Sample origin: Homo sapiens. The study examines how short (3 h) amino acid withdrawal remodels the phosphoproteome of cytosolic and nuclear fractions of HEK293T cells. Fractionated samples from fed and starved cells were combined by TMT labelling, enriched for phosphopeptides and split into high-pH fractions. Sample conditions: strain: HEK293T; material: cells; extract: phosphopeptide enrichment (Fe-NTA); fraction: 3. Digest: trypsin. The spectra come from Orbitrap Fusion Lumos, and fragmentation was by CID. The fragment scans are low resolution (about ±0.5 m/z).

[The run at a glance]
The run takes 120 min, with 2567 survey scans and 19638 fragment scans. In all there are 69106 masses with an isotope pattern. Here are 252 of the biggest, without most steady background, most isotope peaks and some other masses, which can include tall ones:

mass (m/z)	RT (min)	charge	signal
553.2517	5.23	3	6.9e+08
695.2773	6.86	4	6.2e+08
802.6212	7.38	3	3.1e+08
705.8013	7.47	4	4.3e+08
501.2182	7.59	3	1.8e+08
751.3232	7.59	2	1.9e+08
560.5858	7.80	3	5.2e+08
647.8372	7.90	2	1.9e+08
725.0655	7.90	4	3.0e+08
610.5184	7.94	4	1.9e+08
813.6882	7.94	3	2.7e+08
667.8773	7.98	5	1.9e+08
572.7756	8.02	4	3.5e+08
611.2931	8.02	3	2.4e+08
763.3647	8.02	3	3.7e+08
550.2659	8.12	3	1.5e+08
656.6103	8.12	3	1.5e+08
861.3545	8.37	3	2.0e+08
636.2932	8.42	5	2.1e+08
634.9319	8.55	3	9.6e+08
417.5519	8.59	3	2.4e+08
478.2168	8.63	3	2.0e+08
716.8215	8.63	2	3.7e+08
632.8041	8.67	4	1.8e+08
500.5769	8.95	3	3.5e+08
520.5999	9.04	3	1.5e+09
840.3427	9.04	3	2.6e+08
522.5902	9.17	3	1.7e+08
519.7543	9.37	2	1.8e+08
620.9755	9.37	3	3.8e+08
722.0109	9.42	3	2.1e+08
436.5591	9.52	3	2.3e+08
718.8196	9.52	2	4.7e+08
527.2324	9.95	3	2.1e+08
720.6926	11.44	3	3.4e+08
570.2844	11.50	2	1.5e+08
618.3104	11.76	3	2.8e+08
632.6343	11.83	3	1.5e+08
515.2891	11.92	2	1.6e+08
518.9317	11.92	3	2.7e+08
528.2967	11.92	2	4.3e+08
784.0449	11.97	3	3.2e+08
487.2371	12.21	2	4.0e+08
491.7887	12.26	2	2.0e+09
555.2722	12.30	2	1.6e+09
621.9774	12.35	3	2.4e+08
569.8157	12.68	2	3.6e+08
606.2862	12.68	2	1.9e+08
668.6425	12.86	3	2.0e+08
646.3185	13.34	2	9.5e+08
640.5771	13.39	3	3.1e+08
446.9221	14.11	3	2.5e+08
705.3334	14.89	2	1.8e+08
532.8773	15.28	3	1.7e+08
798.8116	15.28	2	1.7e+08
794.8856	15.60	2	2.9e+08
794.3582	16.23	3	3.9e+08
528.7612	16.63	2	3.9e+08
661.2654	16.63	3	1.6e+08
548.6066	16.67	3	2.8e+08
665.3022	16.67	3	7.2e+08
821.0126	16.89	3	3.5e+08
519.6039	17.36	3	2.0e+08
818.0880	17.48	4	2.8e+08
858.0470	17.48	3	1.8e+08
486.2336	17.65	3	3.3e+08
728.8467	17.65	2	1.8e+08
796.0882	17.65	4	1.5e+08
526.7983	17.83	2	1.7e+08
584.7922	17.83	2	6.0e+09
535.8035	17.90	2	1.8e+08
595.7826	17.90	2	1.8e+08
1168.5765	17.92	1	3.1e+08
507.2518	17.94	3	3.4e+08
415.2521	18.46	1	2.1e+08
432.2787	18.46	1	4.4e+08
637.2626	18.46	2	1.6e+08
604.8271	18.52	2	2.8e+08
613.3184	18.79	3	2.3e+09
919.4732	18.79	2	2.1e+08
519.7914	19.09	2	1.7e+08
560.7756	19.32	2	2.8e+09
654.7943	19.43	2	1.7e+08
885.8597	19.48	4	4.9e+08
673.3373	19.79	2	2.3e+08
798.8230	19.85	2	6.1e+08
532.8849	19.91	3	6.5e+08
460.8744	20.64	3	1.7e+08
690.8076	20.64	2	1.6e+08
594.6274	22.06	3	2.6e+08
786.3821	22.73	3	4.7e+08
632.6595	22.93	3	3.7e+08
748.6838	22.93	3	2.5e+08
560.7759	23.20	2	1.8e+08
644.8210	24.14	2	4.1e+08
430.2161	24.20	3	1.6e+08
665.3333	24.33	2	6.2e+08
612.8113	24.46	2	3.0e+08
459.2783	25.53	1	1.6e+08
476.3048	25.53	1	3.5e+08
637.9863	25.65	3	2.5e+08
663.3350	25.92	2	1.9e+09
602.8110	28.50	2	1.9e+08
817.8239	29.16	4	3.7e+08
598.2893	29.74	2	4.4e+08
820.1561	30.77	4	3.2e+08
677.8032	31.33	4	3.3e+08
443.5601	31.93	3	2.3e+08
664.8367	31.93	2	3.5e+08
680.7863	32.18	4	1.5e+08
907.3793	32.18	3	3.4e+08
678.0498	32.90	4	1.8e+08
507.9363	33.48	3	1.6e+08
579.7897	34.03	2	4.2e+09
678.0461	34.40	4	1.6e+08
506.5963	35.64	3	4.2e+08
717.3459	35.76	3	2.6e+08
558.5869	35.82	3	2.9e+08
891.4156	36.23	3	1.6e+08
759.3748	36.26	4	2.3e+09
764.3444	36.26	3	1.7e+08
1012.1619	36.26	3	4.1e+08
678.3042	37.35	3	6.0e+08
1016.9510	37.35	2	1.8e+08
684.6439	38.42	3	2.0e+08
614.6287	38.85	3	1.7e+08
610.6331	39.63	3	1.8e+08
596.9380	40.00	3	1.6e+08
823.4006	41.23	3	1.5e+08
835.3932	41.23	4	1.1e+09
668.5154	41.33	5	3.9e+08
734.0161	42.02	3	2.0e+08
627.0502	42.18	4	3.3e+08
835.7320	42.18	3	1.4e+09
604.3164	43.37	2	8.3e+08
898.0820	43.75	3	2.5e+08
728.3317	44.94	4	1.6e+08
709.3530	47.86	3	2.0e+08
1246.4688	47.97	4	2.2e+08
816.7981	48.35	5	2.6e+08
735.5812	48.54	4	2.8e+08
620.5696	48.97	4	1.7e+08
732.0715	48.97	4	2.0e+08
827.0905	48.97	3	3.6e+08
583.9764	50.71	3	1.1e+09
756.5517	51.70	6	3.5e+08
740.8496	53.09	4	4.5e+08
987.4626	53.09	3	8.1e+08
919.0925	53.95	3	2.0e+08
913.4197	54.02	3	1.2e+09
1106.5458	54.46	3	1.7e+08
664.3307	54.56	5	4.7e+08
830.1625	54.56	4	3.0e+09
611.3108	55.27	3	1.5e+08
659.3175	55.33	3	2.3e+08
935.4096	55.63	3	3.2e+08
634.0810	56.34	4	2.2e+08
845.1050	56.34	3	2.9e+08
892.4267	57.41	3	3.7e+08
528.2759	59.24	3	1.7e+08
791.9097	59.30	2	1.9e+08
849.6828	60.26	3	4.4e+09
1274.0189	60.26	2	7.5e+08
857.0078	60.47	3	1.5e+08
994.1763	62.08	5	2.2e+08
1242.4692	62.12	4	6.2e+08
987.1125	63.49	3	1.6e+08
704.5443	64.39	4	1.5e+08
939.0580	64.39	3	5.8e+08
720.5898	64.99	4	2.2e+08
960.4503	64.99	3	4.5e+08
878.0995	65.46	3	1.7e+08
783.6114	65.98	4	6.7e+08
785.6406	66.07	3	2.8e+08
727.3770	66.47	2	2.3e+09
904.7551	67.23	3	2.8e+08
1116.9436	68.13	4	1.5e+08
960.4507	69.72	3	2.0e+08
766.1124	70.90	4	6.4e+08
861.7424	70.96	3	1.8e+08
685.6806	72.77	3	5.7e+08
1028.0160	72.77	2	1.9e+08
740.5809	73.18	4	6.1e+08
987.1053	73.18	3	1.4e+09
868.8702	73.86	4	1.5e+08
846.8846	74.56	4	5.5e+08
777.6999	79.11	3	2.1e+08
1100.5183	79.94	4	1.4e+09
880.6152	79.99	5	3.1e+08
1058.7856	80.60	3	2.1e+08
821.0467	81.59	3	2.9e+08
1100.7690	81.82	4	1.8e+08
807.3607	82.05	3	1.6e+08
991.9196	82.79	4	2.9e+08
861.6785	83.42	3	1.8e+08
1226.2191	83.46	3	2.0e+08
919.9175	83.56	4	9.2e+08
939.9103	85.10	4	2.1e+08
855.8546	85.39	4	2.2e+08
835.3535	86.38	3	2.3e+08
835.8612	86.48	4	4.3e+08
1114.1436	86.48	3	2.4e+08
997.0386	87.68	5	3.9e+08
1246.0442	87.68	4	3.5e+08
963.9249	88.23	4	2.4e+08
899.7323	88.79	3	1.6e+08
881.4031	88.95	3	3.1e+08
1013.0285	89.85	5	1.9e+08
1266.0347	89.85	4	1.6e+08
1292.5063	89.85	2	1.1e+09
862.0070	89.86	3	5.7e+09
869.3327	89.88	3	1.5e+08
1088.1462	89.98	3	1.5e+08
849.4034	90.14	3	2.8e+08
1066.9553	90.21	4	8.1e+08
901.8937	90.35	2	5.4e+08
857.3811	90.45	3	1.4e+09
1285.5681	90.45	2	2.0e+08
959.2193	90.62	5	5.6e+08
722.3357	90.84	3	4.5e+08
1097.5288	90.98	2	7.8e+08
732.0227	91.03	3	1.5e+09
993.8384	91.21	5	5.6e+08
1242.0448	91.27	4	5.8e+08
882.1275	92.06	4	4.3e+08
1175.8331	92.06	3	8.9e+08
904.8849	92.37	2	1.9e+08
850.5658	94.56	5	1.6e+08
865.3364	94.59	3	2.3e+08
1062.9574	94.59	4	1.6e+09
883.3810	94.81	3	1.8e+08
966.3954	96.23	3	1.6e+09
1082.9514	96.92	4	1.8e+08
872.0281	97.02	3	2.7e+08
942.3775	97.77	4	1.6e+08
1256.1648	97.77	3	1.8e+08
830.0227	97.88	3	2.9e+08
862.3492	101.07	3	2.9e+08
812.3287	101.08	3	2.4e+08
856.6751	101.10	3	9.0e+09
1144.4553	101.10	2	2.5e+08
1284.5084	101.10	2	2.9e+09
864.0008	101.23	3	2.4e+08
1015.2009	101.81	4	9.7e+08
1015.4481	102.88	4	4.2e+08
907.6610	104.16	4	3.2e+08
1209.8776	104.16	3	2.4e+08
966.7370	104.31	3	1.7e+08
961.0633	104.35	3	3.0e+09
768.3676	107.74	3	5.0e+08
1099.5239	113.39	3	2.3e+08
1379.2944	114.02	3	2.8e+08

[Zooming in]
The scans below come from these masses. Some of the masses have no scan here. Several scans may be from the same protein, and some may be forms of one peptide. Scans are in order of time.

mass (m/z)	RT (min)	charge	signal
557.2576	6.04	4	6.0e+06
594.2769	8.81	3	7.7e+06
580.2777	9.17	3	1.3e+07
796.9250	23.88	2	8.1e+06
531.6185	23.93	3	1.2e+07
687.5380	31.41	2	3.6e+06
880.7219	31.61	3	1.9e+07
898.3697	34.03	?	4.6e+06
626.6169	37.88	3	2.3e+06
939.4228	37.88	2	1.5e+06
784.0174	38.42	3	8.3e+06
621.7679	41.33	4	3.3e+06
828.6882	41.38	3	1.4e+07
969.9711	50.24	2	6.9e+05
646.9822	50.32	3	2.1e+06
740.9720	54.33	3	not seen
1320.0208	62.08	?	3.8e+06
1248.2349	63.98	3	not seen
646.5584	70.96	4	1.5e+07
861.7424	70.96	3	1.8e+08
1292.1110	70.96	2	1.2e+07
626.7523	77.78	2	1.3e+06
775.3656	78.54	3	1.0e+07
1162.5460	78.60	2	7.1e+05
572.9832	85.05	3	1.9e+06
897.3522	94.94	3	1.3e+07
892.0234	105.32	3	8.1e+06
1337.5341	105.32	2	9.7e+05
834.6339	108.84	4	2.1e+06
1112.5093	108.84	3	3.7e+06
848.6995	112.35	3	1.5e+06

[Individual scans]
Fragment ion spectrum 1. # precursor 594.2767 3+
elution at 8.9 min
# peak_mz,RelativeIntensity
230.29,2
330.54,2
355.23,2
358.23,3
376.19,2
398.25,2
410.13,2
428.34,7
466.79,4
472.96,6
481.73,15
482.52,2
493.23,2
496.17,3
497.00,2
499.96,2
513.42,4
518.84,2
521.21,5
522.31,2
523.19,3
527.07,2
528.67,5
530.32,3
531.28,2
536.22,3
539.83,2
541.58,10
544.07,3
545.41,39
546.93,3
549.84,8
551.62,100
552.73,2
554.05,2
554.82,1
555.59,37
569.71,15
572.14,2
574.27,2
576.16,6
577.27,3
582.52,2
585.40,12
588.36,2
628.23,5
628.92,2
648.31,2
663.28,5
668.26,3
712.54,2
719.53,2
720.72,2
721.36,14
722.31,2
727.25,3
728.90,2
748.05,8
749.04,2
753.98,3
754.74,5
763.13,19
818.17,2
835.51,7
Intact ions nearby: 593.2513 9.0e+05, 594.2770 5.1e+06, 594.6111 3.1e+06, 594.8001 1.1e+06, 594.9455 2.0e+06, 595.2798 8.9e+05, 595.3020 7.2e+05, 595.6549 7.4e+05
Shortlist:
1. [TMT6plex]-QYAENYTRPSS[Phospho]R - tentative, 55%
2. [TMT6plex]-QYAENYTRPS[Phospho]SR - speculative, 35%
3. [TMT6plex]-QYAENYT[Phospho]RPSSR - speculative, 10%
The peaks do not settle the modification site.
Peak labels for the leading candidate:
m/z 358.23: b1
m/z 428.34: y4-98
m/z 481.73: y8-98^2
m/z 521.21: b2
m/z 522.31: b2 M+1
m/z 541.58: b7-18^2
m/z 663.28: y11-98^2
m/z 721.36: b4
m/z 722.31: b4 M+1
m/z 835.51: b5

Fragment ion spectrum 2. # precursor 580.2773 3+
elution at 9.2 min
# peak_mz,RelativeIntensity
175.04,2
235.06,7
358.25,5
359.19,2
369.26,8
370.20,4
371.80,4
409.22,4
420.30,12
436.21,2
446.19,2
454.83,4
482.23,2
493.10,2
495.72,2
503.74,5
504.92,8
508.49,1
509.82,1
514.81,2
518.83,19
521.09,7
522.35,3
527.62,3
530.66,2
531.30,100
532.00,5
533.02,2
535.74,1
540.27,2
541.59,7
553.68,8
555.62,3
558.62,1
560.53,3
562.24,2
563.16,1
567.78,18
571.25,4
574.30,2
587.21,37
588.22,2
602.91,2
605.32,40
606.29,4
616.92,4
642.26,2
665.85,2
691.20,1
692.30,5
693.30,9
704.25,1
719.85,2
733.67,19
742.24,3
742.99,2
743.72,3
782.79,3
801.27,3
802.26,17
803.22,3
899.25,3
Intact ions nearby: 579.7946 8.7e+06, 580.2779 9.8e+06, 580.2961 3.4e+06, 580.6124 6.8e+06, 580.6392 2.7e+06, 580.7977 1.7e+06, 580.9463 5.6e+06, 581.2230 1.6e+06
Shortlist:
1. [TMT6plex]-QYPDS[Phospho]PHPVPHR - firm, 99%
Peak labels:
m/z 358.25: b1
m/z 371.80: y6^2
m/z 409.22: y3
m/z 420.30: y7^2
m/z 454.83: y8-98^2
m/z 503.74: y8^2
m/z 518.83: b7-98^2
m/z 567.78: b7^2 or b8-98^2
m/z 587.21: y5-18
m/z 588.22: y5-18 M+1
m/z 605.32: y5
m/z 606.29: y5 M+1
m/z 616.92: b9-98^2
m/z 642.26: y11-98^2
m/z 733.67: b11-98^2
m/z 782.79: b11^2
m/z 802.26: b5-98
m/z 803.22: b5-98 M+1

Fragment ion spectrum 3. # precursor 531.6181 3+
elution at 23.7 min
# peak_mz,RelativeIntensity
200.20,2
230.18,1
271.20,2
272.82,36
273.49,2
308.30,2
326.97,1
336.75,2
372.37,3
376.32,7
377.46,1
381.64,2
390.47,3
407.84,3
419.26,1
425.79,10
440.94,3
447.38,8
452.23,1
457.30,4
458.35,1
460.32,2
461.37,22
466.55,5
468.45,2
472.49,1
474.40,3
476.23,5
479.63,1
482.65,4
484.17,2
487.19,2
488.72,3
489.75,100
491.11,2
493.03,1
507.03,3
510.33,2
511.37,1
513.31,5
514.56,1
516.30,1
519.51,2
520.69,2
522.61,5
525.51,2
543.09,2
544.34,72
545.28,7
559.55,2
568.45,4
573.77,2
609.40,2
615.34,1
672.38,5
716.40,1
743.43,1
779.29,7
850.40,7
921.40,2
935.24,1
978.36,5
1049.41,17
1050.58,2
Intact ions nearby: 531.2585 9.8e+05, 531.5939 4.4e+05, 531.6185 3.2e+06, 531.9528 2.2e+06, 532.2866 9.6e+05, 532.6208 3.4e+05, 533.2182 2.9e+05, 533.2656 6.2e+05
Shortlist:
1. [TMT6plex]-DDRASM[Oxidation]QPAK[TMT6plex] - good, 85%
2. something unlisted - speculative, 15%
Peak labels:
m/z 272.82: y3^2
m/z 376.32: y1
m/z 377.46: y1 M+1
m/z 447.38: y2
m/z 461.37: b6^2
m/z 489.75: y7^2
m/z 544.34: y3
m/z 545.28: y3 M+1
m/z 609.40: b9^2
m/z 672.38: y4
m/z 921.40: b6
m/z 1049.41: b7
m/z 1050.58: b7 M+1

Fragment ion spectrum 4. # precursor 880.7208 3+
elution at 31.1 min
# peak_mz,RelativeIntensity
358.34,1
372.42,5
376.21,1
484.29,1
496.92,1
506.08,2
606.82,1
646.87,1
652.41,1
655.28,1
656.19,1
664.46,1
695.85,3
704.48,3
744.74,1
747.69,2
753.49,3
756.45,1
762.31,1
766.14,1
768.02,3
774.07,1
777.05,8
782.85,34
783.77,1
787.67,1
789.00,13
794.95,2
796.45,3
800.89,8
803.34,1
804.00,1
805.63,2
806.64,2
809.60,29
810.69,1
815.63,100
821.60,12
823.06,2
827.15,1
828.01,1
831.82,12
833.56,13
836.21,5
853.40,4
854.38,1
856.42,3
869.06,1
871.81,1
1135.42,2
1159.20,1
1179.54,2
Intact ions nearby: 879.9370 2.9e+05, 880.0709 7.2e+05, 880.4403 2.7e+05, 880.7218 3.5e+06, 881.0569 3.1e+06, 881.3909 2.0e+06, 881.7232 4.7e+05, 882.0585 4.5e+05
Shortlist:
1. [TMT6plex]-RK[TMT6plex]PS[Phospho]TS[Phospho]DDSDS[Phospho]NFEK[TMT6plex] - tentative, 40%
2. [TMT6plex]-RK[TMT6plex]PST[Phospho]S[Phospho]DDSDS[Phospho]NFEK[TMT6plex] - speculative, 15%
3. [TMT6plex]-RK[TMT6plex]PS[Phospho]TS[Phospho]DDS[Phospho]DSNFEK[TMT6plex] - speculative, 10%
4. [TMT6plex]-RK[TMT6plex]PS[Phospho]T[Phospho]SDDSDS[Phospho]NFEK[TMT6plex] - speculative, 10%
5. something unlisted - speculative, 25%
The peaks do not settle the modification site.
Peak labels for the leading candidate:
m/z 372.42: b2^2
m/z 695.85: b7^2
m/z 704.48: b8-98^2
m/z 747.69: b9-98^2
m/z 753.49: b8^2

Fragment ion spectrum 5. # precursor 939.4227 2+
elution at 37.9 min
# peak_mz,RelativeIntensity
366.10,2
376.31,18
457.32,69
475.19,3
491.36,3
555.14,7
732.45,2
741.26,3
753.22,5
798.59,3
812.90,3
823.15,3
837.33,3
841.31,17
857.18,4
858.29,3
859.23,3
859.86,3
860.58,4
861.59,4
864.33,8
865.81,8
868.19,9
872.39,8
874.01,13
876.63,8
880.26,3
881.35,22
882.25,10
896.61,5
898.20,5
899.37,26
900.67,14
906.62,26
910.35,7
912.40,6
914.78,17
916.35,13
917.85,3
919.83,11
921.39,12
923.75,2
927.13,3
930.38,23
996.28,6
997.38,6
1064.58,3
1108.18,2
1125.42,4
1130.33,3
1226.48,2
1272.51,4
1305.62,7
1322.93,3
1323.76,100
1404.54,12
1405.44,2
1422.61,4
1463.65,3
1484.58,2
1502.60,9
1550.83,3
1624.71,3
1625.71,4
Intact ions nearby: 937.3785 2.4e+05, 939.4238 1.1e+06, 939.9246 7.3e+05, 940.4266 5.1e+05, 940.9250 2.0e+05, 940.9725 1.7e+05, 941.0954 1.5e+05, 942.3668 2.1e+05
Shortlist:
1. [TMT6plex]-SGT[Phospho]PTQDEMMDK[TMT6plex] - fair, 65%
2. [TMT6plex]-S[Phospho]GTPTQDEMMDK[TMT6plex] - speculative, 30%
The peaks do not settle the modification site.
Peak labels for the leading candidate:
m/z 376.31: y1
m/z 457.32: b3-98
m/z 491.36: y2
m/z 555.14: b3
m/z 732.45: y11-98^2
m/z 864.33: b6-17 or y5-18
m/z 881.35: b6
m/z 930.38: p-18^2
m/z 996.28: b7
m/z 1226.48: y8
m/z 1305.62: y9-18
m/z 1323.76: y9
m/z 1404.54: b11-98
m/z 1405.44: b11-98 M+1
m/z 1463.65: y11-98
m/z 1484.58: b11-18
m/z 1502.60: b11

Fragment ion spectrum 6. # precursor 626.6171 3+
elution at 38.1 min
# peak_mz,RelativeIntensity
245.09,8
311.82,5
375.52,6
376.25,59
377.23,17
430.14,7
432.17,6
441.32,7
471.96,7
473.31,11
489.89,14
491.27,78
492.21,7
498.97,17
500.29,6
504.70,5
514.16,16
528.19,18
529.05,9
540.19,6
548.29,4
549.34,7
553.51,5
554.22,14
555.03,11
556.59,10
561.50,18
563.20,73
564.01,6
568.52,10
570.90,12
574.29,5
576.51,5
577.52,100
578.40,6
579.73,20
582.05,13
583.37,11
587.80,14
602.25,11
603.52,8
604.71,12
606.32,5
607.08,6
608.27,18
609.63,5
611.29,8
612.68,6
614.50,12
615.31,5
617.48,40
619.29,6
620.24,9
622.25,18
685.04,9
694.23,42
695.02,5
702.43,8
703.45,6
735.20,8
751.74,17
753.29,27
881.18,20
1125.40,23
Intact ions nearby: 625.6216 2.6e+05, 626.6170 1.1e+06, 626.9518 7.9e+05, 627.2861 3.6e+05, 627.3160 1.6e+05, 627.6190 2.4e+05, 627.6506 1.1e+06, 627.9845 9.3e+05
Shortlist:
1. [TMT6plex]-SGT[Phospho]PTQDEMMDK[TMT6plex] - fair, 70%
2. [TMT6plex]-S[Phospho]GTPTQDEMMDK[TMT6plex] - speculative, 20%
3. [TMT6plex]-SGTPT[Phospho]QDEMMDK[TMT6plex] - speculative, 5%
The peaks do not settle the modification site.
Peak labels for the leading candidate:
m/z 376.25: y1
m/z 377.23: y1 M+1
m/z 432.17: b6-18^2
m/z 441.32: b6^2
m/z 473.31: y2-18
m/z 491.27: y2
m/z 492.21: y2 M+1
m/z 498.97: b7^2 or y6^2
m/z 514.16: b8-98^2
m/z 563.20: y7^2 or b8^2
m/z 579.73: b9-98^2
m/z 604.71: y8-18^2
m/z 622.25: y3
m/z 694.23: b10^2
m/z 751.74: b11^2
m/z 753.29: y4 or b5
m/z 881.18: b6
m/z 1125.40: y7 or b8

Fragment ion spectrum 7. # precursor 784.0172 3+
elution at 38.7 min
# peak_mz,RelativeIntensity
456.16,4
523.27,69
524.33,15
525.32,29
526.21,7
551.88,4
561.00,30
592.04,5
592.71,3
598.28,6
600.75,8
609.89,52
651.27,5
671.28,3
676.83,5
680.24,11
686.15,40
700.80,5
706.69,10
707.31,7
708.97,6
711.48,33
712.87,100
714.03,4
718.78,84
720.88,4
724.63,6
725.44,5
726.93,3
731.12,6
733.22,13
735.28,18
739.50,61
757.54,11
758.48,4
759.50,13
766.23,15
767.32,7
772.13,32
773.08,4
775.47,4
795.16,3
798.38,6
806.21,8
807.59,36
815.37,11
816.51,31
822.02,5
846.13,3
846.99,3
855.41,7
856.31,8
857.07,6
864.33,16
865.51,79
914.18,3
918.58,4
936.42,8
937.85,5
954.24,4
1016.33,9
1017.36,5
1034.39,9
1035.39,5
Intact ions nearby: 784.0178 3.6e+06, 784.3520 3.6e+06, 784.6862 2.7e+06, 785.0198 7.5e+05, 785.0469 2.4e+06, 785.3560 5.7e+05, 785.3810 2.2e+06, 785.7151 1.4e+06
Shortlist:
1. [TMT6plex]-IIS[Phospho]PGSST[Phospho]PSSTRS[Phospho]PPPGR - tentative, 55%
2. [TMT6plex]-IIS[Phospho]PGS[Phospho]STPSSTRS[Phospho]PPPGR - speculative, 20%
3. [TMT6plex]-IIS[Phospho]PGSSTPS[Phospho]STRS[Phospho]PPPGR - speculative, 5%
4. something unlisted - speculative, 20%
The peaks do not settle the modification site.
Peak labels for the leading candidate:
m/z 456.16: b2
m/z 523.27: y5
m/z 524.33: y5 M+1
m/z 525.32: b3-98 or y14^3
m/z 561.00: y11-98^2 or y10^2
m/z 609.89: y11^2 or b10-98^2
m/z 651.27: y12-98^2
m/z 815.37: y16-98^2
m/z 864.33: b6 or y16^2
m/z 865.51: b14-98^2
m/z 936.42: y9-98
m/z 1034.39: y9 or b8-98

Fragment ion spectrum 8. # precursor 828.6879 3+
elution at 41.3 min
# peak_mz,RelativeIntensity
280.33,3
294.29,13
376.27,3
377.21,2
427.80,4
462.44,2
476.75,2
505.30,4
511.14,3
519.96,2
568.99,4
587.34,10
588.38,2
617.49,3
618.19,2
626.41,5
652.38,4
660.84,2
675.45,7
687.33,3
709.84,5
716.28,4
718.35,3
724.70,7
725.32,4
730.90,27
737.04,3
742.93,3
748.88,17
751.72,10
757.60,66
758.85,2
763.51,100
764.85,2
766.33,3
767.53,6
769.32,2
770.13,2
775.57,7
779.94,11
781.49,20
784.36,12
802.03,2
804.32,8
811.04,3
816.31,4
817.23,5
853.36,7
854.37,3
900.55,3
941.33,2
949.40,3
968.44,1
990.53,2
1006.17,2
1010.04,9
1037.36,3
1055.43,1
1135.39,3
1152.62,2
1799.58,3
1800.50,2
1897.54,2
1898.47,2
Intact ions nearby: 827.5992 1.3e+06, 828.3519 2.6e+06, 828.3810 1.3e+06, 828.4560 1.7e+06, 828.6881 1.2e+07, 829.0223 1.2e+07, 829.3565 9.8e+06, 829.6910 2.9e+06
Shortlist:
1. [TMT6plex]-K[TMT6plex]PS[Phospho]TS[Phospho]DDS[Phospho]DSNFEK[TMT6plex] - good, 90%
2. [TMT6plex]-K[TMT6plex]PST[Phospho]S[Phospho]DDS[Phospho]DSNFEK[TMT6plex] - speculative, 5%
The peaks do not settle the modification site.
Peak labels for the leading candidate:
m/z 294.29: b1^2
m/z 376.27: y1
m/z 427.80: b4-98^2
m/z 505.30: y2
m/z 511.14: b5-98^2
m/z 568.99: b6-98^2
m/z 587.34: b1
m/z 588.38: b1 M+1
m/z 626.41: b7-98^2
m/z 652.38: y3
m/z 675.45: b7^2
m/z 709.84: b8-98^2
m/z 757.60: y10-18^2
m/z 766.33: y4
m/z 767.53: b9-98^2
m/z 811.04: b10-98^2
m/z 816.31: b9^2
m/z 817.23: y11^2
m/z 853.36: y5
m/z 854.37: y5 M+1
m/z 900.55: y13-98^2
m/z 949.40: y13^2
m/z 968.44: y6
m/z 990.53: b12^2
m/z 1135.39: y7
m/z 1152.62: y8-98
m/z 1799.58: y13-98
m/z 1897.54: y13
m/z 1898.47: y13 M+1

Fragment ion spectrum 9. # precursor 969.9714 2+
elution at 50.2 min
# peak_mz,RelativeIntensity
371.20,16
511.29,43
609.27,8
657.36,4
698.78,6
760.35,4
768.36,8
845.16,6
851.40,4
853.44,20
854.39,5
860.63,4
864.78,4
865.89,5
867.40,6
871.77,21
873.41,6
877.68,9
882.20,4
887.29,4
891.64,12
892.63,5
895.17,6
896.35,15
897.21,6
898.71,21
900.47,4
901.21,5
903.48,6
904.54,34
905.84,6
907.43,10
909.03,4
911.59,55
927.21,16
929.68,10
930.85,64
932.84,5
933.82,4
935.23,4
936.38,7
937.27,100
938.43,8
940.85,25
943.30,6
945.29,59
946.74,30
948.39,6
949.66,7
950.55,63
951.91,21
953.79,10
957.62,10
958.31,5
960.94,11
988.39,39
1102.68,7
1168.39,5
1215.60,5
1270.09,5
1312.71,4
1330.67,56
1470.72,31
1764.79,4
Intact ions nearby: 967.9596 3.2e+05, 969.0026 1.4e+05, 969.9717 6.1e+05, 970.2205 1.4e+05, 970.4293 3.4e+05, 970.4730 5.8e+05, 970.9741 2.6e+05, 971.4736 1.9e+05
Shortlist:
1. [TMT6plex]-GPTSTSIDNIDGT[Phospho]PVR - firm, 99%
Peak labels:
m/z 371.20: y3
m/z 511.29: y5-98
m/z 609.27: y5
m/z 760.35: b6
m/z 853.44: y8-98
m/z 854.39: y8-98 M+1
m/z 873.41: b7
m/z 960.94: p-18^2
m/z 988.39: b8
m/z 1102.68: b9
m/z 1168.39: y11-98
m/z 1215.60: b10
m/z 1312.71: b11-18
m/z 1330.67: b11
m/z 1470.72: b13-98
m/z 1764.79: b15

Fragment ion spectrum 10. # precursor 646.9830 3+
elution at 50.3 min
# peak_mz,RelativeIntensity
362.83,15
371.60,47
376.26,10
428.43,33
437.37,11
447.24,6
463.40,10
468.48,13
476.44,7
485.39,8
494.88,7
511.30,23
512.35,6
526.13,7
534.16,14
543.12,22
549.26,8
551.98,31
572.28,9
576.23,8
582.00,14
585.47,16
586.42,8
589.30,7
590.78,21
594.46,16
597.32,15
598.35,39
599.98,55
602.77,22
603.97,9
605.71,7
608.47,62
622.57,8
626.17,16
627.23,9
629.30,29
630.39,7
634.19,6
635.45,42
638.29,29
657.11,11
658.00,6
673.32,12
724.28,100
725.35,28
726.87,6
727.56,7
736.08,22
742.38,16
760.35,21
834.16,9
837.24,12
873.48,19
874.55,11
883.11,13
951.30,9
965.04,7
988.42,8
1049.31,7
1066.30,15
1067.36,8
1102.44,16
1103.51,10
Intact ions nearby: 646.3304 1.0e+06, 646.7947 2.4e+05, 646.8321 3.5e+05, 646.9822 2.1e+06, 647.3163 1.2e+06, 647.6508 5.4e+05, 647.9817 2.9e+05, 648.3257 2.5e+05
Same neutral mass as scan 9, at another charge and at about the same time. Recurring here: scan 9's b6, b7, b8 and b9.
Shortlist:
1. [TMT6plex]-GPTSTSIDNIDGT[Phospho]PVR - firm, 99%
Peak labels:
m/z 362.83: y6^2
m/z 476.44: y8^2
m/z 494.88: b8^2
m/z 511.30: y5-98
m/z 512.35: y5-98 M+1
m/z 534.16: y4-18 or y9^2
m/z 551.98: b9^2 or y4
m/z 572.28: b4
m/z 608.47: b10^2
m/z 626.17: y6-98
m/z 627.23: y6-98 M+1
m/z 635.45: y12-98^2
m/z 673.32: b5
m/z 724.28: y6
m/z 725.35: y6 M+1
m/z 736.08: b13-98^2
m/z 742.38: b6-18
m/z 760.35: b6
m/z 834.16: b15-98^2
m/z 837.24: y7
m/z 873.48: b7
m/z 874.55: b7 M+1
m/z 883.11: b15^2
m/z 951.30: y8
m/z 988.42: b8
m/z 1049.31: y9-17
m/z 1066.30: y9
m/z 1067.36: y9 M+1
m/z 1102.44: b9
m/z 1103.51: b9 M+1

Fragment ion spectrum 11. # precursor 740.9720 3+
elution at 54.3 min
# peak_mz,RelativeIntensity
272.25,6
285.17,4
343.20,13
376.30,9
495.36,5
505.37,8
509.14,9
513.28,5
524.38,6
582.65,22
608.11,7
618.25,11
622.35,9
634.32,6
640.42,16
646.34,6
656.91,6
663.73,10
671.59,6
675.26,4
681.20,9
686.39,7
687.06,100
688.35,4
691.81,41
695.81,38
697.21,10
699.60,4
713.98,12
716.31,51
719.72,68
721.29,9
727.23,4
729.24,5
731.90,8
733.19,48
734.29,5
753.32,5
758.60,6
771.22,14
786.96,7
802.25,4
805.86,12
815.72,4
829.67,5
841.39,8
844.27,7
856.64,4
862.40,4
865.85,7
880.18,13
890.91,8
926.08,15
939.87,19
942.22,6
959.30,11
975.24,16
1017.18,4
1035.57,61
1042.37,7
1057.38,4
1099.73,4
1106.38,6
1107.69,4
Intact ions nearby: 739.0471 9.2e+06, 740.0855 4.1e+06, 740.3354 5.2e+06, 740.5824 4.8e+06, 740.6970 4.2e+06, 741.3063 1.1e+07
Shortlist:
1. [TMT6plex]-GESDDFHM[Oxidation]DFDS[Phospho]AVAPR - firm, 99%
Peak labels:
m/z 272.25: y2
m/z 343.20: y3
m/z 509.14: b7^2
m/z 513.28: y5
m/z 582.65: b8^2
m/z 618.25: b4
m/z 622.35: y11-98^2
m/z 640.42: b9^2
m/z 695.81: y12-98^2
m/z 697.21: y7-98
m/z 713.98: b10^2
m/z 733.19: b5
m/z 734.29: b5 M+1
m/z 753.32: y13-98^2
m/z 771.22: b11^2
m/z 802.25: y13^2
m/z 805.86: b12-98^2
m/z 841.39: b13-98^2
m/z 844.27: y8-98
m/z 862.40: b6-18
m/z 880.18: b6
m/z 890.91: b14-98^2
m/z 939.87: b14^2
m/z 942.22: y8
m/z 975.24: b15^2 or b16-98^2
m/z 1057.38: y9
m/z 1106.38: y10-98

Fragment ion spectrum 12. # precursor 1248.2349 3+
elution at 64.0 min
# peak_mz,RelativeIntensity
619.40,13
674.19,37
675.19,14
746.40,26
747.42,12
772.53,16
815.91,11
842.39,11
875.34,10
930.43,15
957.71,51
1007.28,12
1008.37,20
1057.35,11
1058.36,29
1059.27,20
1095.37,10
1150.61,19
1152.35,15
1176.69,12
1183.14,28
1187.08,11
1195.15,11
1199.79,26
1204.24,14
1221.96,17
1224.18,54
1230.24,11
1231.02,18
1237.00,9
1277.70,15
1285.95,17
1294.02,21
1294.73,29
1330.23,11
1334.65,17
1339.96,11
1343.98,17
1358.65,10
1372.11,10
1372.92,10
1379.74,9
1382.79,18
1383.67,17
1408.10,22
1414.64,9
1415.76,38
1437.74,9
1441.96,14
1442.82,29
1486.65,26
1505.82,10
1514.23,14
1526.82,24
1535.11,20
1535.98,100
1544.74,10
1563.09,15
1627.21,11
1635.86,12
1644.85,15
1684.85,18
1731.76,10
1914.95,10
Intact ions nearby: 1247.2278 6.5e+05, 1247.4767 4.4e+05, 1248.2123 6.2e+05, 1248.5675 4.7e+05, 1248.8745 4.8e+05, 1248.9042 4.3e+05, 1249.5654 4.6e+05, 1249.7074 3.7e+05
Shortlist:
1. [TMT6plex]-EGETQGVAFEHESPADFQNSQS[Phospho]PVQDQDK[TMT6plex] - good, 85%
2. something unlisted - speculative, 15%
Peak labels:
m/z 619.40: y3
m/z 746.40: a5
m/z 772.53: b12^2
m/z 815.91: b13^2
m/z 930.43: b7
m/z 957.71: b16^2
m/z 1008.37: y15^2 or y16-98^2
m/z 1057.35: y16^2
m/z 1058.36: y7
m/z 1059.27: y7 M+1
m/z 1095.37: b18^2
m/z 1152.35: b19^2
m/z 1277.70: b10
m/z 1294.02: b22-98^2
m/z 1382.79: b23-18^2
m/z 1414.64: b11
m/z 1563.09: b26^2
m/z 1731.76: y13-98

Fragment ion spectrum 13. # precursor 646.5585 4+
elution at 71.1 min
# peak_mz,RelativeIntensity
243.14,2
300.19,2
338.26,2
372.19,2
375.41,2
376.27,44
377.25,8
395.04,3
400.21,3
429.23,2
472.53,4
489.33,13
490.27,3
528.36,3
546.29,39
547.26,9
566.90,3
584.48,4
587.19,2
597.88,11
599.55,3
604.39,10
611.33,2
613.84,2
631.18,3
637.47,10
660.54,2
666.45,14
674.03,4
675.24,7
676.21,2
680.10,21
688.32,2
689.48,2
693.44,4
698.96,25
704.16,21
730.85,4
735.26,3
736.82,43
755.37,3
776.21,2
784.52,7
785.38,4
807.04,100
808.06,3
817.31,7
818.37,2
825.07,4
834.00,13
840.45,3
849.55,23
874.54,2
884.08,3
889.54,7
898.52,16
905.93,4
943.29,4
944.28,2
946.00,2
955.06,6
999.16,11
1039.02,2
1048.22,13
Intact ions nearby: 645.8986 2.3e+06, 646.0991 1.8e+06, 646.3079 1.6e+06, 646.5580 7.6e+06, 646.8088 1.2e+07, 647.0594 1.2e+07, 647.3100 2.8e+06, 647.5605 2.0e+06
Shortlist:
1. [TMT6plex]-NENTEGS[Phospho]PQEDGVELEGLK[TMT6plex] - firm, 99%
Peak labels:
m/z 376.27: y1
m/z 377.25: y1 M+1
m/z 489.33: y2
m/z 490.27: y2 M+1
m/z 546.29: y3
m/z 547.26: y3 M+1
m/z 587.19: b3
m/z 688.32: b4
m/z 735.26: b12-98^2
m/z 817.31: b5
m/z 818.37: b5 M+1
m/z 834.00: b13^2
m/z 849.55: b14-98^2
m/z 884.08: y14^2
m/z 898.52: b14^2
m/z 905.93: b15-98^2
m/z 943.29: b7-98
m/z 944.28: b7-98 M+1
m/z 999.16: y16^2 or b17-98^2
m/z 1048.22: b17^2

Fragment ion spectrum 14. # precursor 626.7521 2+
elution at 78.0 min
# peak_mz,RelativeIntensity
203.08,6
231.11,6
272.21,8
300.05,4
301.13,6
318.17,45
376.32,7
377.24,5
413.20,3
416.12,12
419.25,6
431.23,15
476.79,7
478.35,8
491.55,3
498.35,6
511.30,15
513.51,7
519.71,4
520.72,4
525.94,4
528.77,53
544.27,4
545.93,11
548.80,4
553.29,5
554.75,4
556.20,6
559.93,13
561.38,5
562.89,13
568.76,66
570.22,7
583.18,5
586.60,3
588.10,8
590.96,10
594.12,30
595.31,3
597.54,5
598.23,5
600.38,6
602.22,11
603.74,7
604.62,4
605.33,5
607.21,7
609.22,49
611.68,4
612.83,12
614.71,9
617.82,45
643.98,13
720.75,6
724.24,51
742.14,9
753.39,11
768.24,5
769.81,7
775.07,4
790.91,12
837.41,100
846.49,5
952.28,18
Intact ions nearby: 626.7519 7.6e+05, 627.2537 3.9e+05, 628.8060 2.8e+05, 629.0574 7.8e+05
Shortlist:
1. [TMT6plex]-FTMDLDS[Phospho]D - firm, 99%
Peak labels:
m/z 203.08: y2-98
m/z 301.13: y2
m/z 318.17: y3-98
m/z 416.12: y3
m/z 431.23: y4-98
m/z 478.35: b2
m/z 528.77: y4
m/z 545.93: y5-98
m/z 609.22: b3
m/z 617.82: p-18^2
m/z 643.98: y5
m/z 724.24: b4
m/z 775.07: y6
m/z 837.41: b5
m/z 952.28: b6

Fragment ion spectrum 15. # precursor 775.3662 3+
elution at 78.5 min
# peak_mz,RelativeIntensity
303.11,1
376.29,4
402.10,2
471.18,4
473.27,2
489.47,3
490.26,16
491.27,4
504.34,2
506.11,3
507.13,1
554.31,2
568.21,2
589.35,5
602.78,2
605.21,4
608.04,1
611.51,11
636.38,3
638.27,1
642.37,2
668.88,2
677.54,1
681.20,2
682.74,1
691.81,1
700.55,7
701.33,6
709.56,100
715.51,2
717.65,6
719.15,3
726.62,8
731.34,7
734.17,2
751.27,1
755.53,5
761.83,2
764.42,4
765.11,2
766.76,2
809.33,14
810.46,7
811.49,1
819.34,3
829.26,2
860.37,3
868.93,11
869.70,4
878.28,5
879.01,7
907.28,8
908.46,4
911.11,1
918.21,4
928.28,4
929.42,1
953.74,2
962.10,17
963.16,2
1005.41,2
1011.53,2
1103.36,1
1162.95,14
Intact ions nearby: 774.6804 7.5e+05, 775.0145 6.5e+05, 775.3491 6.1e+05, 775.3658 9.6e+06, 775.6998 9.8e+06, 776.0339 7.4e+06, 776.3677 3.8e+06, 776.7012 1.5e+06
Shortlist:
1. [Acetyl]-MEVS[Phospho]PLQPVNENM[Oxidation]QVNK[TMT6plex] - firm, 99%
Peak labels:
m/z 376.29: y1
m/z 402.10: b3
m/z 471.18: b4-98
m/z 490.26: y2
m/z 491.27: y2 M+1
m/z 554.31: y7^2
m/z 568.21: b5-98
m/z 589.35: y3
m/z 611.51: y8^2
m/z 681.20: b6-98
m/z 709.56: y10^2
m/z 755.53: b13-98^2
m/z 809.33: b7-98
m/z 810.46: b7-98 M+1
m/z 819.34: b14-98^2
m/z 907.28: b7
m/z 908.46: b7 M+1
m/z 962.10: y14^2
m/z 1005.41: b9-98
m/z 1011.53: y15^2

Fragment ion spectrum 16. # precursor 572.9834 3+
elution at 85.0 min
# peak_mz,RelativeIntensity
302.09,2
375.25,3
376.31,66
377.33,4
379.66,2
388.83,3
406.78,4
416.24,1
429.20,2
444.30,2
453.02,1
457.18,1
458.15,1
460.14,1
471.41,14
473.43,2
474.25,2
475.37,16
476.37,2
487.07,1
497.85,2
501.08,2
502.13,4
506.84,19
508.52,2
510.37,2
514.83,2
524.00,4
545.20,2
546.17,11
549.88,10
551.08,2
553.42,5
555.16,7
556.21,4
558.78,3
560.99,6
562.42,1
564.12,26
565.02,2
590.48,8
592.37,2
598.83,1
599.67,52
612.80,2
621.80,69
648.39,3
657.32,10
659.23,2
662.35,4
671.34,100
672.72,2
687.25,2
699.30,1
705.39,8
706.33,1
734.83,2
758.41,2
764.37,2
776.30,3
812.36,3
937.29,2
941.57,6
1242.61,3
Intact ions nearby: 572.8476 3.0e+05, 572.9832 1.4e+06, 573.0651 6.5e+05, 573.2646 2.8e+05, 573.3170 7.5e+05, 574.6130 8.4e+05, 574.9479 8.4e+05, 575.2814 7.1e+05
Shortlist:
1. [TMT6plex]-SVVS[Dehydrated]DLEADDVK[TMT6plex] - tentative, 60%
2. [TMT6plex]-SVVSD[Dehydrated]LEADDVK[TMT6plex] - speculative, 15%
3. [TMT6plex]-S[Dehydrated]VVSDLEADDVK[TMT6plex] - speculative, 10%
4. something unlisted - speculative, 15%
The peaks do not settle the modification site.
Peak labels for the leading candidate:
m/z 376.31: y1
m/z 377.33: y1 M+1
m/z 388.83: y5^2
m/z 406.78: b6^2
m/z 471.41: b7^2
m/z 475.37: y2
m/z 476.37: y2 M+1
m/z 506.84: b8^2
m/z 564.12: b9^2
m/z 590.48: y3
m/z 612.80: b10-18^2
m/z 621.80: b10^2
m/z 662.35: b11-18^2
m/z 671.34: b11^2
m/z 705.39: y4
m/z 706.33: y4 M+1
m/z 812.36: b6
m/z 941.57: b7
m/z 1242.61: b10

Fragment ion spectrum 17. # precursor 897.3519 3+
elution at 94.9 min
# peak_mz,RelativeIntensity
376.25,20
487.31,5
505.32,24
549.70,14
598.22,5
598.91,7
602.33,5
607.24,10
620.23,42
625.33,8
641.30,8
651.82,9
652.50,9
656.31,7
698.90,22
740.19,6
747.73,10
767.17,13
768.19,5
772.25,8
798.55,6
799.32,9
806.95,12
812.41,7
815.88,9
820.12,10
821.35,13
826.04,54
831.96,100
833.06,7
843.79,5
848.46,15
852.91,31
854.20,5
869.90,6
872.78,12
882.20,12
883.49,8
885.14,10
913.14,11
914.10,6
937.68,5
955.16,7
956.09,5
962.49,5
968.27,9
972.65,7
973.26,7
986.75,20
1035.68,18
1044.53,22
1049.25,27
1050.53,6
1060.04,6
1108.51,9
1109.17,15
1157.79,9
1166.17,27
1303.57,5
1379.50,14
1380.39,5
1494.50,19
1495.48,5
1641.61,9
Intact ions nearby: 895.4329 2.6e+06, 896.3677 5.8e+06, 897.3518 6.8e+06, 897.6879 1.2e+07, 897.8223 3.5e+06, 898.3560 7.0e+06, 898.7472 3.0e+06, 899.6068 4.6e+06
Shortlist:
1. [TMT6plex]-FTM[Oxidation]DLDS[Phospho]DEDFS[Phospho]DFDEK[TMT6plex] - firm, 98%
Peak labels:
m/z 376.25: y1
m/z 487.31: y2-18
m/z 505.32: y2
m/z 549.70: y7-98^2
m/z 598.91: y7^2
m/z 602.33: y3-18
m/z 607.24: b3-18 or y8-98^2
m/z 620.23: y3
m/z 625.33: b3
m/z 641.30: b9-98^2
m/z 656.31: y8^2
m/z 698.90: b10-98^2
m/z 740.19: b4
m/z 747.73: b10^2
m/z 767.17: y4
m/z 768.19: y4 M+1
m/z 772.25: b11-98^2
m/z 812.41: b11-18^2
m/z 821.35: b11^2
m/z 852.91: y11-18^2
m/z 882.20: y5
m/z 913.14: b13-98^2
m/z 962.49: b13^2
m/z 968.27: b6
m/z 986.75: b14-98^2
m/z 1035.68: b14^2
m/z 1044.53: b15-98^2
m/z 1049.25: y6
m/z 1108.51: y16-98^2
m/z 1109.17: b16-98^2
m/z 1157.79: b16^2 or y16^2
m/z 1379.50: b9
m/z 1380.39: b9 M+1
m/z 1494.50: b10
m/z 1495.48: b10 M+1
m/z 1641.61: b11

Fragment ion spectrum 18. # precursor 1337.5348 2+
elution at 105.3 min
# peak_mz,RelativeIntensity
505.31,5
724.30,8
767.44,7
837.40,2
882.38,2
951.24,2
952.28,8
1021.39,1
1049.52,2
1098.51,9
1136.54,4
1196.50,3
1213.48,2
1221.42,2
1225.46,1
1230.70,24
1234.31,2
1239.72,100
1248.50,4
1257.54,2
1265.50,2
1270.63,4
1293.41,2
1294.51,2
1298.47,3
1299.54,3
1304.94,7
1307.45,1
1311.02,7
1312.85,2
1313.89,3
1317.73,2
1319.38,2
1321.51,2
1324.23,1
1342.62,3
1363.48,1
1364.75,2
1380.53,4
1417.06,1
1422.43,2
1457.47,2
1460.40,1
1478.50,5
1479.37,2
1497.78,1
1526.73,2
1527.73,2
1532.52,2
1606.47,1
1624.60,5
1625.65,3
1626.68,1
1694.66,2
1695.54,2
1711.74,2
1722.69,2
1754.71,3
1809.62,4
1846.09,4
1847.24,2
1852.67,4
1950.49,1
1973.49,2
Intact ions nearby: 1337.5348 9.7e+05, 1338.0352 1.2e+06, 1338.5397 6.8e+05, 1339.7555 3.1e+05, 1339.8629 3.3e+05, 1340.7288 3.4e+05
Compared with scan 17, this peptide measures about 15.98 Da lighter. Shared peaks include that scan's y2, y4 and y6. Shifted by that mass: scan 17's b4 to 724.30, b9 to 1363.48, b10 to 1478.50, b11 to 1625.65.
Shortlist:
1. [TMT6plex]-FTMDLDS[Phospho]DEDFS[Phospho]DFDEK[TMT6plex] - firm, 99%
Peak labels:
m/z 505.31: y2
m/z 724.30: b4
m/z 767.44: y4
m/z 837.40: b5
m/z 1021.39: b7-98
m/z 1049.52: y6
m/z 1098.51: y7-98
m/z 1136.54: b8-98
m/z 1196.50: y7
m/z 1213.48: y8-98
m/z 1265.50: b9-98
m/z 1294.51: y8-17
m/z 1342.62: y9-98
m/z 1363.48: b9
m/z 1380.53: b10-98
m/z 1422.43: y9-18
m/z 1478.50: b10
m/z 1479.37: b10 M+1
m/z 1527.73: b11-98
m/z 1624.60: y11-98
m/z 1625.65: b11
m/z 1626.68: b11 M+1
m/z 1694.66: b12-98
m/z 1695.54: b12-98 M+1
m/z 1722.69: y11
m/z 1809.62: b13-98
m/z 1852.67: y13-98

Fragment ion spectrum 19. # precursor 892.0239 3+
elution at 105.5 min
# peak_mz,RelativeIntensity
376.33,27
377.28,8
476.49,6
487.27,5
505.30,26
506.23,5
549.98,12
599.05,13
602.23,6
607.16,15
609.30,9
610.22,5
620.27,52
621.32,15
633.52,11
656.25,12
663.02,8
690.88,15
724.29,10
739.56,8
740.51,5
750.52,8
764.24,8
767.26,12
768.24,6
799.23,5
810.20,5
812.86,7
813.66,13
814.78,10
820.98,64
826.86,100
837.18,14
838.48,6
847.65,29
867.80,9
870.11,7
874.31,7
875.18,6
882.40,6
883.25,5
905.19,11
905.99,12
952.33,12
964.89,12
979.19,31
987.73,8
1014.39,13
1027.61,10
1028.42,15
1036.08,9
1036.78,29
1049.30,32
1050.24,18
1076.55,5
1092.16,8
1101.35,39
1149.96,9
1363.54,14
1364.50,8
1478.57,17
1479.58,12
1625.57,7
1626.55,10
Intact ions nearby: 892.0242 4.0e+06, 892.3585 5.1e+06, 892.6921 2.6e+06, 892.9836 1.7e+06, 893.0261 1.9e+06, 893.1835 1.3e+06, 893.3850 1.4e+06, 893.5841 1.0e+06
The same neutral mass as scan 18, in a different charge state and at about the same time. Recurring here: that scan's b4, b5, b9, b10, b11, y2, y4 and y6.
Shortlist:
1. [TMT6plex]-FTMDLDS[Phospho]DEDFS[Phospho]DFDEK[TMT6plex] - firm, 99%
Peak labels:
m/z 376.33: y1
m/z 487.27: y2-18
m/z 505.30: y2
m/z 506.23: y2 M+1
m/z 549.98: y7-98^2
m/z 602.23: y3-18
m/z 607.16: y8-98^2
m/z 609.30: b3
m/z 620.27: y3
m/z 621.32: y3 M+1
m/z 633.52: b9-98^2
m/z 656.25: y8^2
m/z 690.88: b10-98^2
m/z 724.29: b4
m/z 764.24: b11-98^2
m/z 767.26: y4
m/z 768.24: y4 M+1
m/z 812.86: y11-98^2
m/z 813.66: b11^2
m/z 837.18: b5
m/z 847.65: b12-98^2
m/z 882.40: y5
m/z 905.19: b13-98^2
m/z 952.33: b6
m/z 979.19: b14-98^2
m/z 1027.61: b14^2
m/z 1036.78: b15-98^2
m/z 1049.30: y6
m/z 1050.24: y6 M+1
m/z 1076.55: b15-18^2
m/z 1101.35: b7-18 or b16-98^2
m/z 1363.54: b9
m/z 1364.50: b9 M+1
m/z 1478.57: b10
m/z 1479.58: b10 M+1
m/z 1625.57: b11

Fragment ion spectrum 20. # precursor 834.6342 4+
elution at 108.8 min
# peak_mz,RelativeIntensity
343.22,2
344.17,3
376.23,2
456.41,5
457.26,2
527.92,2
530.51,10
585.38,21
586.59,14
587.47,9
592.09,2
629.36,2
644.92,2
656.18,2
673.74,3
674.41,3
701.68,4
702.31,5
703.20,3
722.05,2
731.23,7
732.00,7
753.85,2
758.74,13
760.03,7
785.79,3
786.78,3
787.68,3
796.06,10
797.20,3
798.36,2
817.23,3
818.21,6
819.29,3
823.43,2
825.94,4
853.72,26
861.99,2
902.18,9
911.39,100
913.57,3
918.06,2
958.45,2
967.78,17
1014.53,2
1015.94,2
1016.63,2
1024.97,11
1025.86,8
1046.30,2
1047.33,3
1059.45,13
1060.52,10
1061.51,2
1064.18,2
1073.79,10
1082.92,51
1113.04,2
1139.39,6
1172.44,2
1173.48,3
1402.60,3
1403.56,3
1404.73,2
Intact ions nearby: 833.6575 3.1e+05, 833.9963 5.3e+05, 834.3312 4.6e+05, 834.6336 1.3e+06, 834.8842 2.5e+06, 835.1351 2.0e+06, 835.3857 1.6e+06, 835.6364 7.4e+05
Shortlist:
1. [TMT6plex]-ILEPDDFLDDLDDEDYEEDT[Phospho]PK[TMT6plex]R - good, 90%
2. [TMT6plex]-ILEPDDFLDDLDDEDY[Phospho]EEDTPK[TMT6plex]R - speculative, 10%
The peaks do not settle the modification site.
Peak labels for the leading candidate:
m/z 456.41: b2
m/z 457.26: b2 M+1
m/z 530.51: b7^2
m/z 585.38: b3
m/z 673.74: y8^2
m/z 758.74: b11^2
m/z 796.06: y10^2
m/z 853.72: y11^2
m/z 902.18: y12-18^2 or y12-17^2
m/z 967.78: y13^2
m/z 1024.97: y14^2
m/z 1059.45: b7
m/z 1060.52: b7 M+1
m/z 1073.79: y15-18^2 or y15-17^2
m/z 1082.92: y15^2

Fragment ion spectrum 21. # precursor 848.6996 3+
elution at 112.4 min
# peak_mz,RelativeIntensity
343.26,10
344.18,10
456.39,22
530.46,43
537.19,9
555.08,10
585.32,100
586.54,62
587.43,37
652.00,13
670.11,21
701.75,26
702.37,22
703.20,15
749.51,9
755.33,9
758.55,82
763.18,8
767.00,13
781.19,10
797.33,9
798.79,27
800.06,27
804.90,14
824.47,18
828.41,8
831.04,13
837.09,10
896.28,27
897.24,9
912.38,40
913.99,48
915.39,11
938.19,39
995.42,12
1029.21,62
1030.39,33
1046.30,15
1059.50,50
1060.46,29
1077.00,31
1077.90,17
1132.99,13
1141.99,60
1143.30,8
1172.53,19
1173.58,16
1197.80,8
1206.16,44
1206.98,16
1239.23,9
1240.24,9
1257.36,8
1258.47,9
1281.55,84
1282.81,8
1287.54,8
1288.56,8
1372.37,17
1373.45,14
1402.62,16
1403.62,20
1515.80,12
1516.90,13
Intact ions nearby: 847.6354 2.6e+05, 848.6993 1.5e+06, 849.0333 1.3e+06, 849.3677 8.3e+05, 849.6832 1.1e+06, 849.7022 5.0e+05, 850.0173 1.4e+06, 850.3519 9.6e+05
Compared with scan 20, this peptide measures about 791.43 Da lighter. Shared peaks include that scan's b2, b3, b7 and b11^2.
Shortlist:
1. [TMT6plex]-ILEPDDFLDDLDDEDYEED - firm, 99%
Peak labels:
m/z 343.26: b1
m/z 456.39: b2
m/z 555.08: y4
m/z 585.32: b3
m/z 670.11: y5
m/z 701.75: b10^2
m/z 749.51: b11-18^2
m/z 758.55: b11^2
m/z 781.19: y6-18
m/z 797.33: b5
m/z 912.38: b6
m/z 938.19: b14^2
m/z 995.42: b15^2
m/z 1029.21: y8
m/z 1030.39: y8 M+1
m/z 1059.50: b7
m/z 1060.46: b7 M+1
m/z 1077.00: b16^2
m/z 1141.99: b17^2
m/z 1172.53: b8
m/z 1173.58: b8 M+1
m/z 1206.16: b18^2
m/z 1257.36: y10
m/z 1287.54: b9
m/z 1288.56: b9 M+1
m/z 1372.37: y11
m/z 1373.45: y11 M+1
m/z 1402.62: b10
m/z 1515.80: b11
m/z 1516.90: b11 M+1

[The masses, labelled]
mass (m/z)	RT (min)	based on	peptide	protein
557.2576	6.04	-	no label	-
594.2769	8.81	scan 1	[TMT6plex]-QYAENYTRPSS[Phospho]R (site uncertain)	LRRFIP2
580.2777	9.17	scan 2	[TMT6plex]-QYPDS[Phospho]PHPVPHR	RPRD2
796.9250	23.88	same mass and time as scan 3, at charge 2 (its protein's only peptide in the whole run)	[TMT6plex]-DDRASM[Oxidation]QPAK[TMT6plex]	ZNF365 (rests on one peptide)
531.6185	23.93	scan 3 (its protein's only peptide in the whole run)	[TMT6plex]-DDRASM[Oxidation]QPAK[TMT6plex]	ZNF365 (rests on one peptide)
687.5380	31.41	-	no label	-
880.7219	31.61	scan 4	[TMT6plex]-RK[TMT6plex]PS[Phospho]TS[Phospho]DDSDS[Phospho]NFEK[TMT6plex] (only a guess)	TOP2A, if the peptide is right
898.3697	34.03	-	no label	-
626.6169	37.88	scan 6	[TMT6plex]-SGT[Phospho]PTQDEMMDK[TMT6plex] (site uncertain)	RPRD2
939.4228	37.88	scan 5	[TMT6plex]-SGT[Phospho]PTQDEMMDK[TMT6plex] (site uncertain)	RPRD2
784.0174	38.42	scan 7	[TMT6plex]-IIS[Phospho]PGSST[Phospho]PSSTRS[Phospho]PPPGR (uncertain)	RPRD2, if the peptide is right
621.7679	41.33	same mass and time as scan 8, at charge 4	[TMT6plex]-K[TMT6plex]PS[Phospho]TS[Phospho]DDS[Phospho]DSNFEK[TMT6plex] (site uncertain)	TOP2A
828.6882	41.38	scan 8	[TMT6plex]-K[TMT6plex]PS[Phospho]TS[Phospho]DDS[Phospho]DSNFEK[TMT6plex] (site uncertain)	TOP2A
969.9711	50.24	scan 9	[TMT6plex]-GPTSTSIDNIDGT[Phospho]PVR	RPRD2
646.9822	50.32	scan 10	[TMT6plex]-GPTSTSIDNIDGT[Phospho]PVR	RPRD2
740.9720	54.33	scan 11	[TMT6plex]-GESDDFHM[Oxidation]DFDS[Phospho]AVAPR	TOP2A
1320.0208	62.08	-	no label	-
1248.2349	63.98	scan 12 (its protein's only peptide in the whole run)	[TMT6plex]-EGETQGVAFEHESPADFQNSQS[Phospho]PVQDQDK[TMT6plex]	RBM6 (rests on one peptide)
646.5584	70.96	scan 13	[TMT6plex]-NENTEGS[Phospho]PQEDGVELEGLK[TMT6plex]	TOP2A
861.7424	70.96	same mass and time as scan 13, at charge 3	[TMT6plex]-NENTEGS[Phospho]PQEDGVELEGLK[TMT6plex]	TOP2A
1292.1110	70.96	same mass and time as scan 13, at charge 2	[TMT6plex]-NENTEGS[Phospho]PQEDGVELEGLK[TMT6plex]	TOP2A
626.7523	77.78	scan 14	[TMT6plex]-FTMDLDS[Phospho]D	TOP2A
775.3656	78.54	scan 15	[Acetyl]-MEVS[Phospho]PLQPVNENM[Oxidation]QVNK[TMT6plex]	TOP2A
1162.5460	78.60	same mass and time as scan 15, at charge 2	[Acetyl]-MEVS[Phospho]PLQPVNENM[Oxidation]QVNK[TMT6plex]	TOP2A
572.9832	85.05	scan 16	[TMT6plex]-SVVS[Dehydrated]DLEADDVK[TMT6plex] (site uncertain)	TOP2A
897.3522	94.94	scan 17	[TMT6plex]-FTM[Oxidation]DLDS[Phospho]DEDFS[Phospho]DFDEK[TMT6plex]	TOP2A
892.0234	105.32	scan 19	[TMT6plex]-FTMDLDS[Phospho]DEDFS[Phospho]DFDEK[TMT6plex]	TOP2A
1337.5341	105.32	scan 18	[TMT6plex]-FTMDLDS[Phospho]DEDFS[Phospho]DFDEK[TMT6plex]	TOP2A
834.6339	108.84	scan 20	[TMT6plex]-ILEPDDFLDDLDDEDYEEDT[Phospho]PK[TMT6plex]R (site uncertain)	DPF2
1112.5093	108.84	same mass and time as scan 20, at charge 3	[TMT6plex]-ILEPDDFLDDLDDEDYEEDT[Phospho]PK[TMT6plex]R (site uncertain)	DPF2
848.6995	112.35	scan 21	[TMT6plex]-ILEPDDFLDDLDDEDYEED	DPF2

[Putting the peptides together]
- Scans 2, 5, 6, 9 and 10: 3 peptides of Regulation of nuclear pre-mRNA domain-containing protein 2 (RPRD2, Q5VT52). These scans cover residues 711-726, 730-741 and 961-972 of its 1461 residues. Scan 7 may belong here too.
- Scans 8, 11, 13, 14, 15, 16, 17, 18 and 19: 7 peptides of DNA topoisomerase 2-alpha (TOP2A, P11388). These scans cover residues 1-17, 1241-1259, 1326-1342, 1374-1385, 1467-1480 and 1493-1509 of its 1531 residues. Scan 4 may belong here too.
- Scans 20 and 21: 2 peptides of Zinc finger protein ubi-d4 (DPF2, Q92785). These scans cover residues 157-179 of its 391 residues.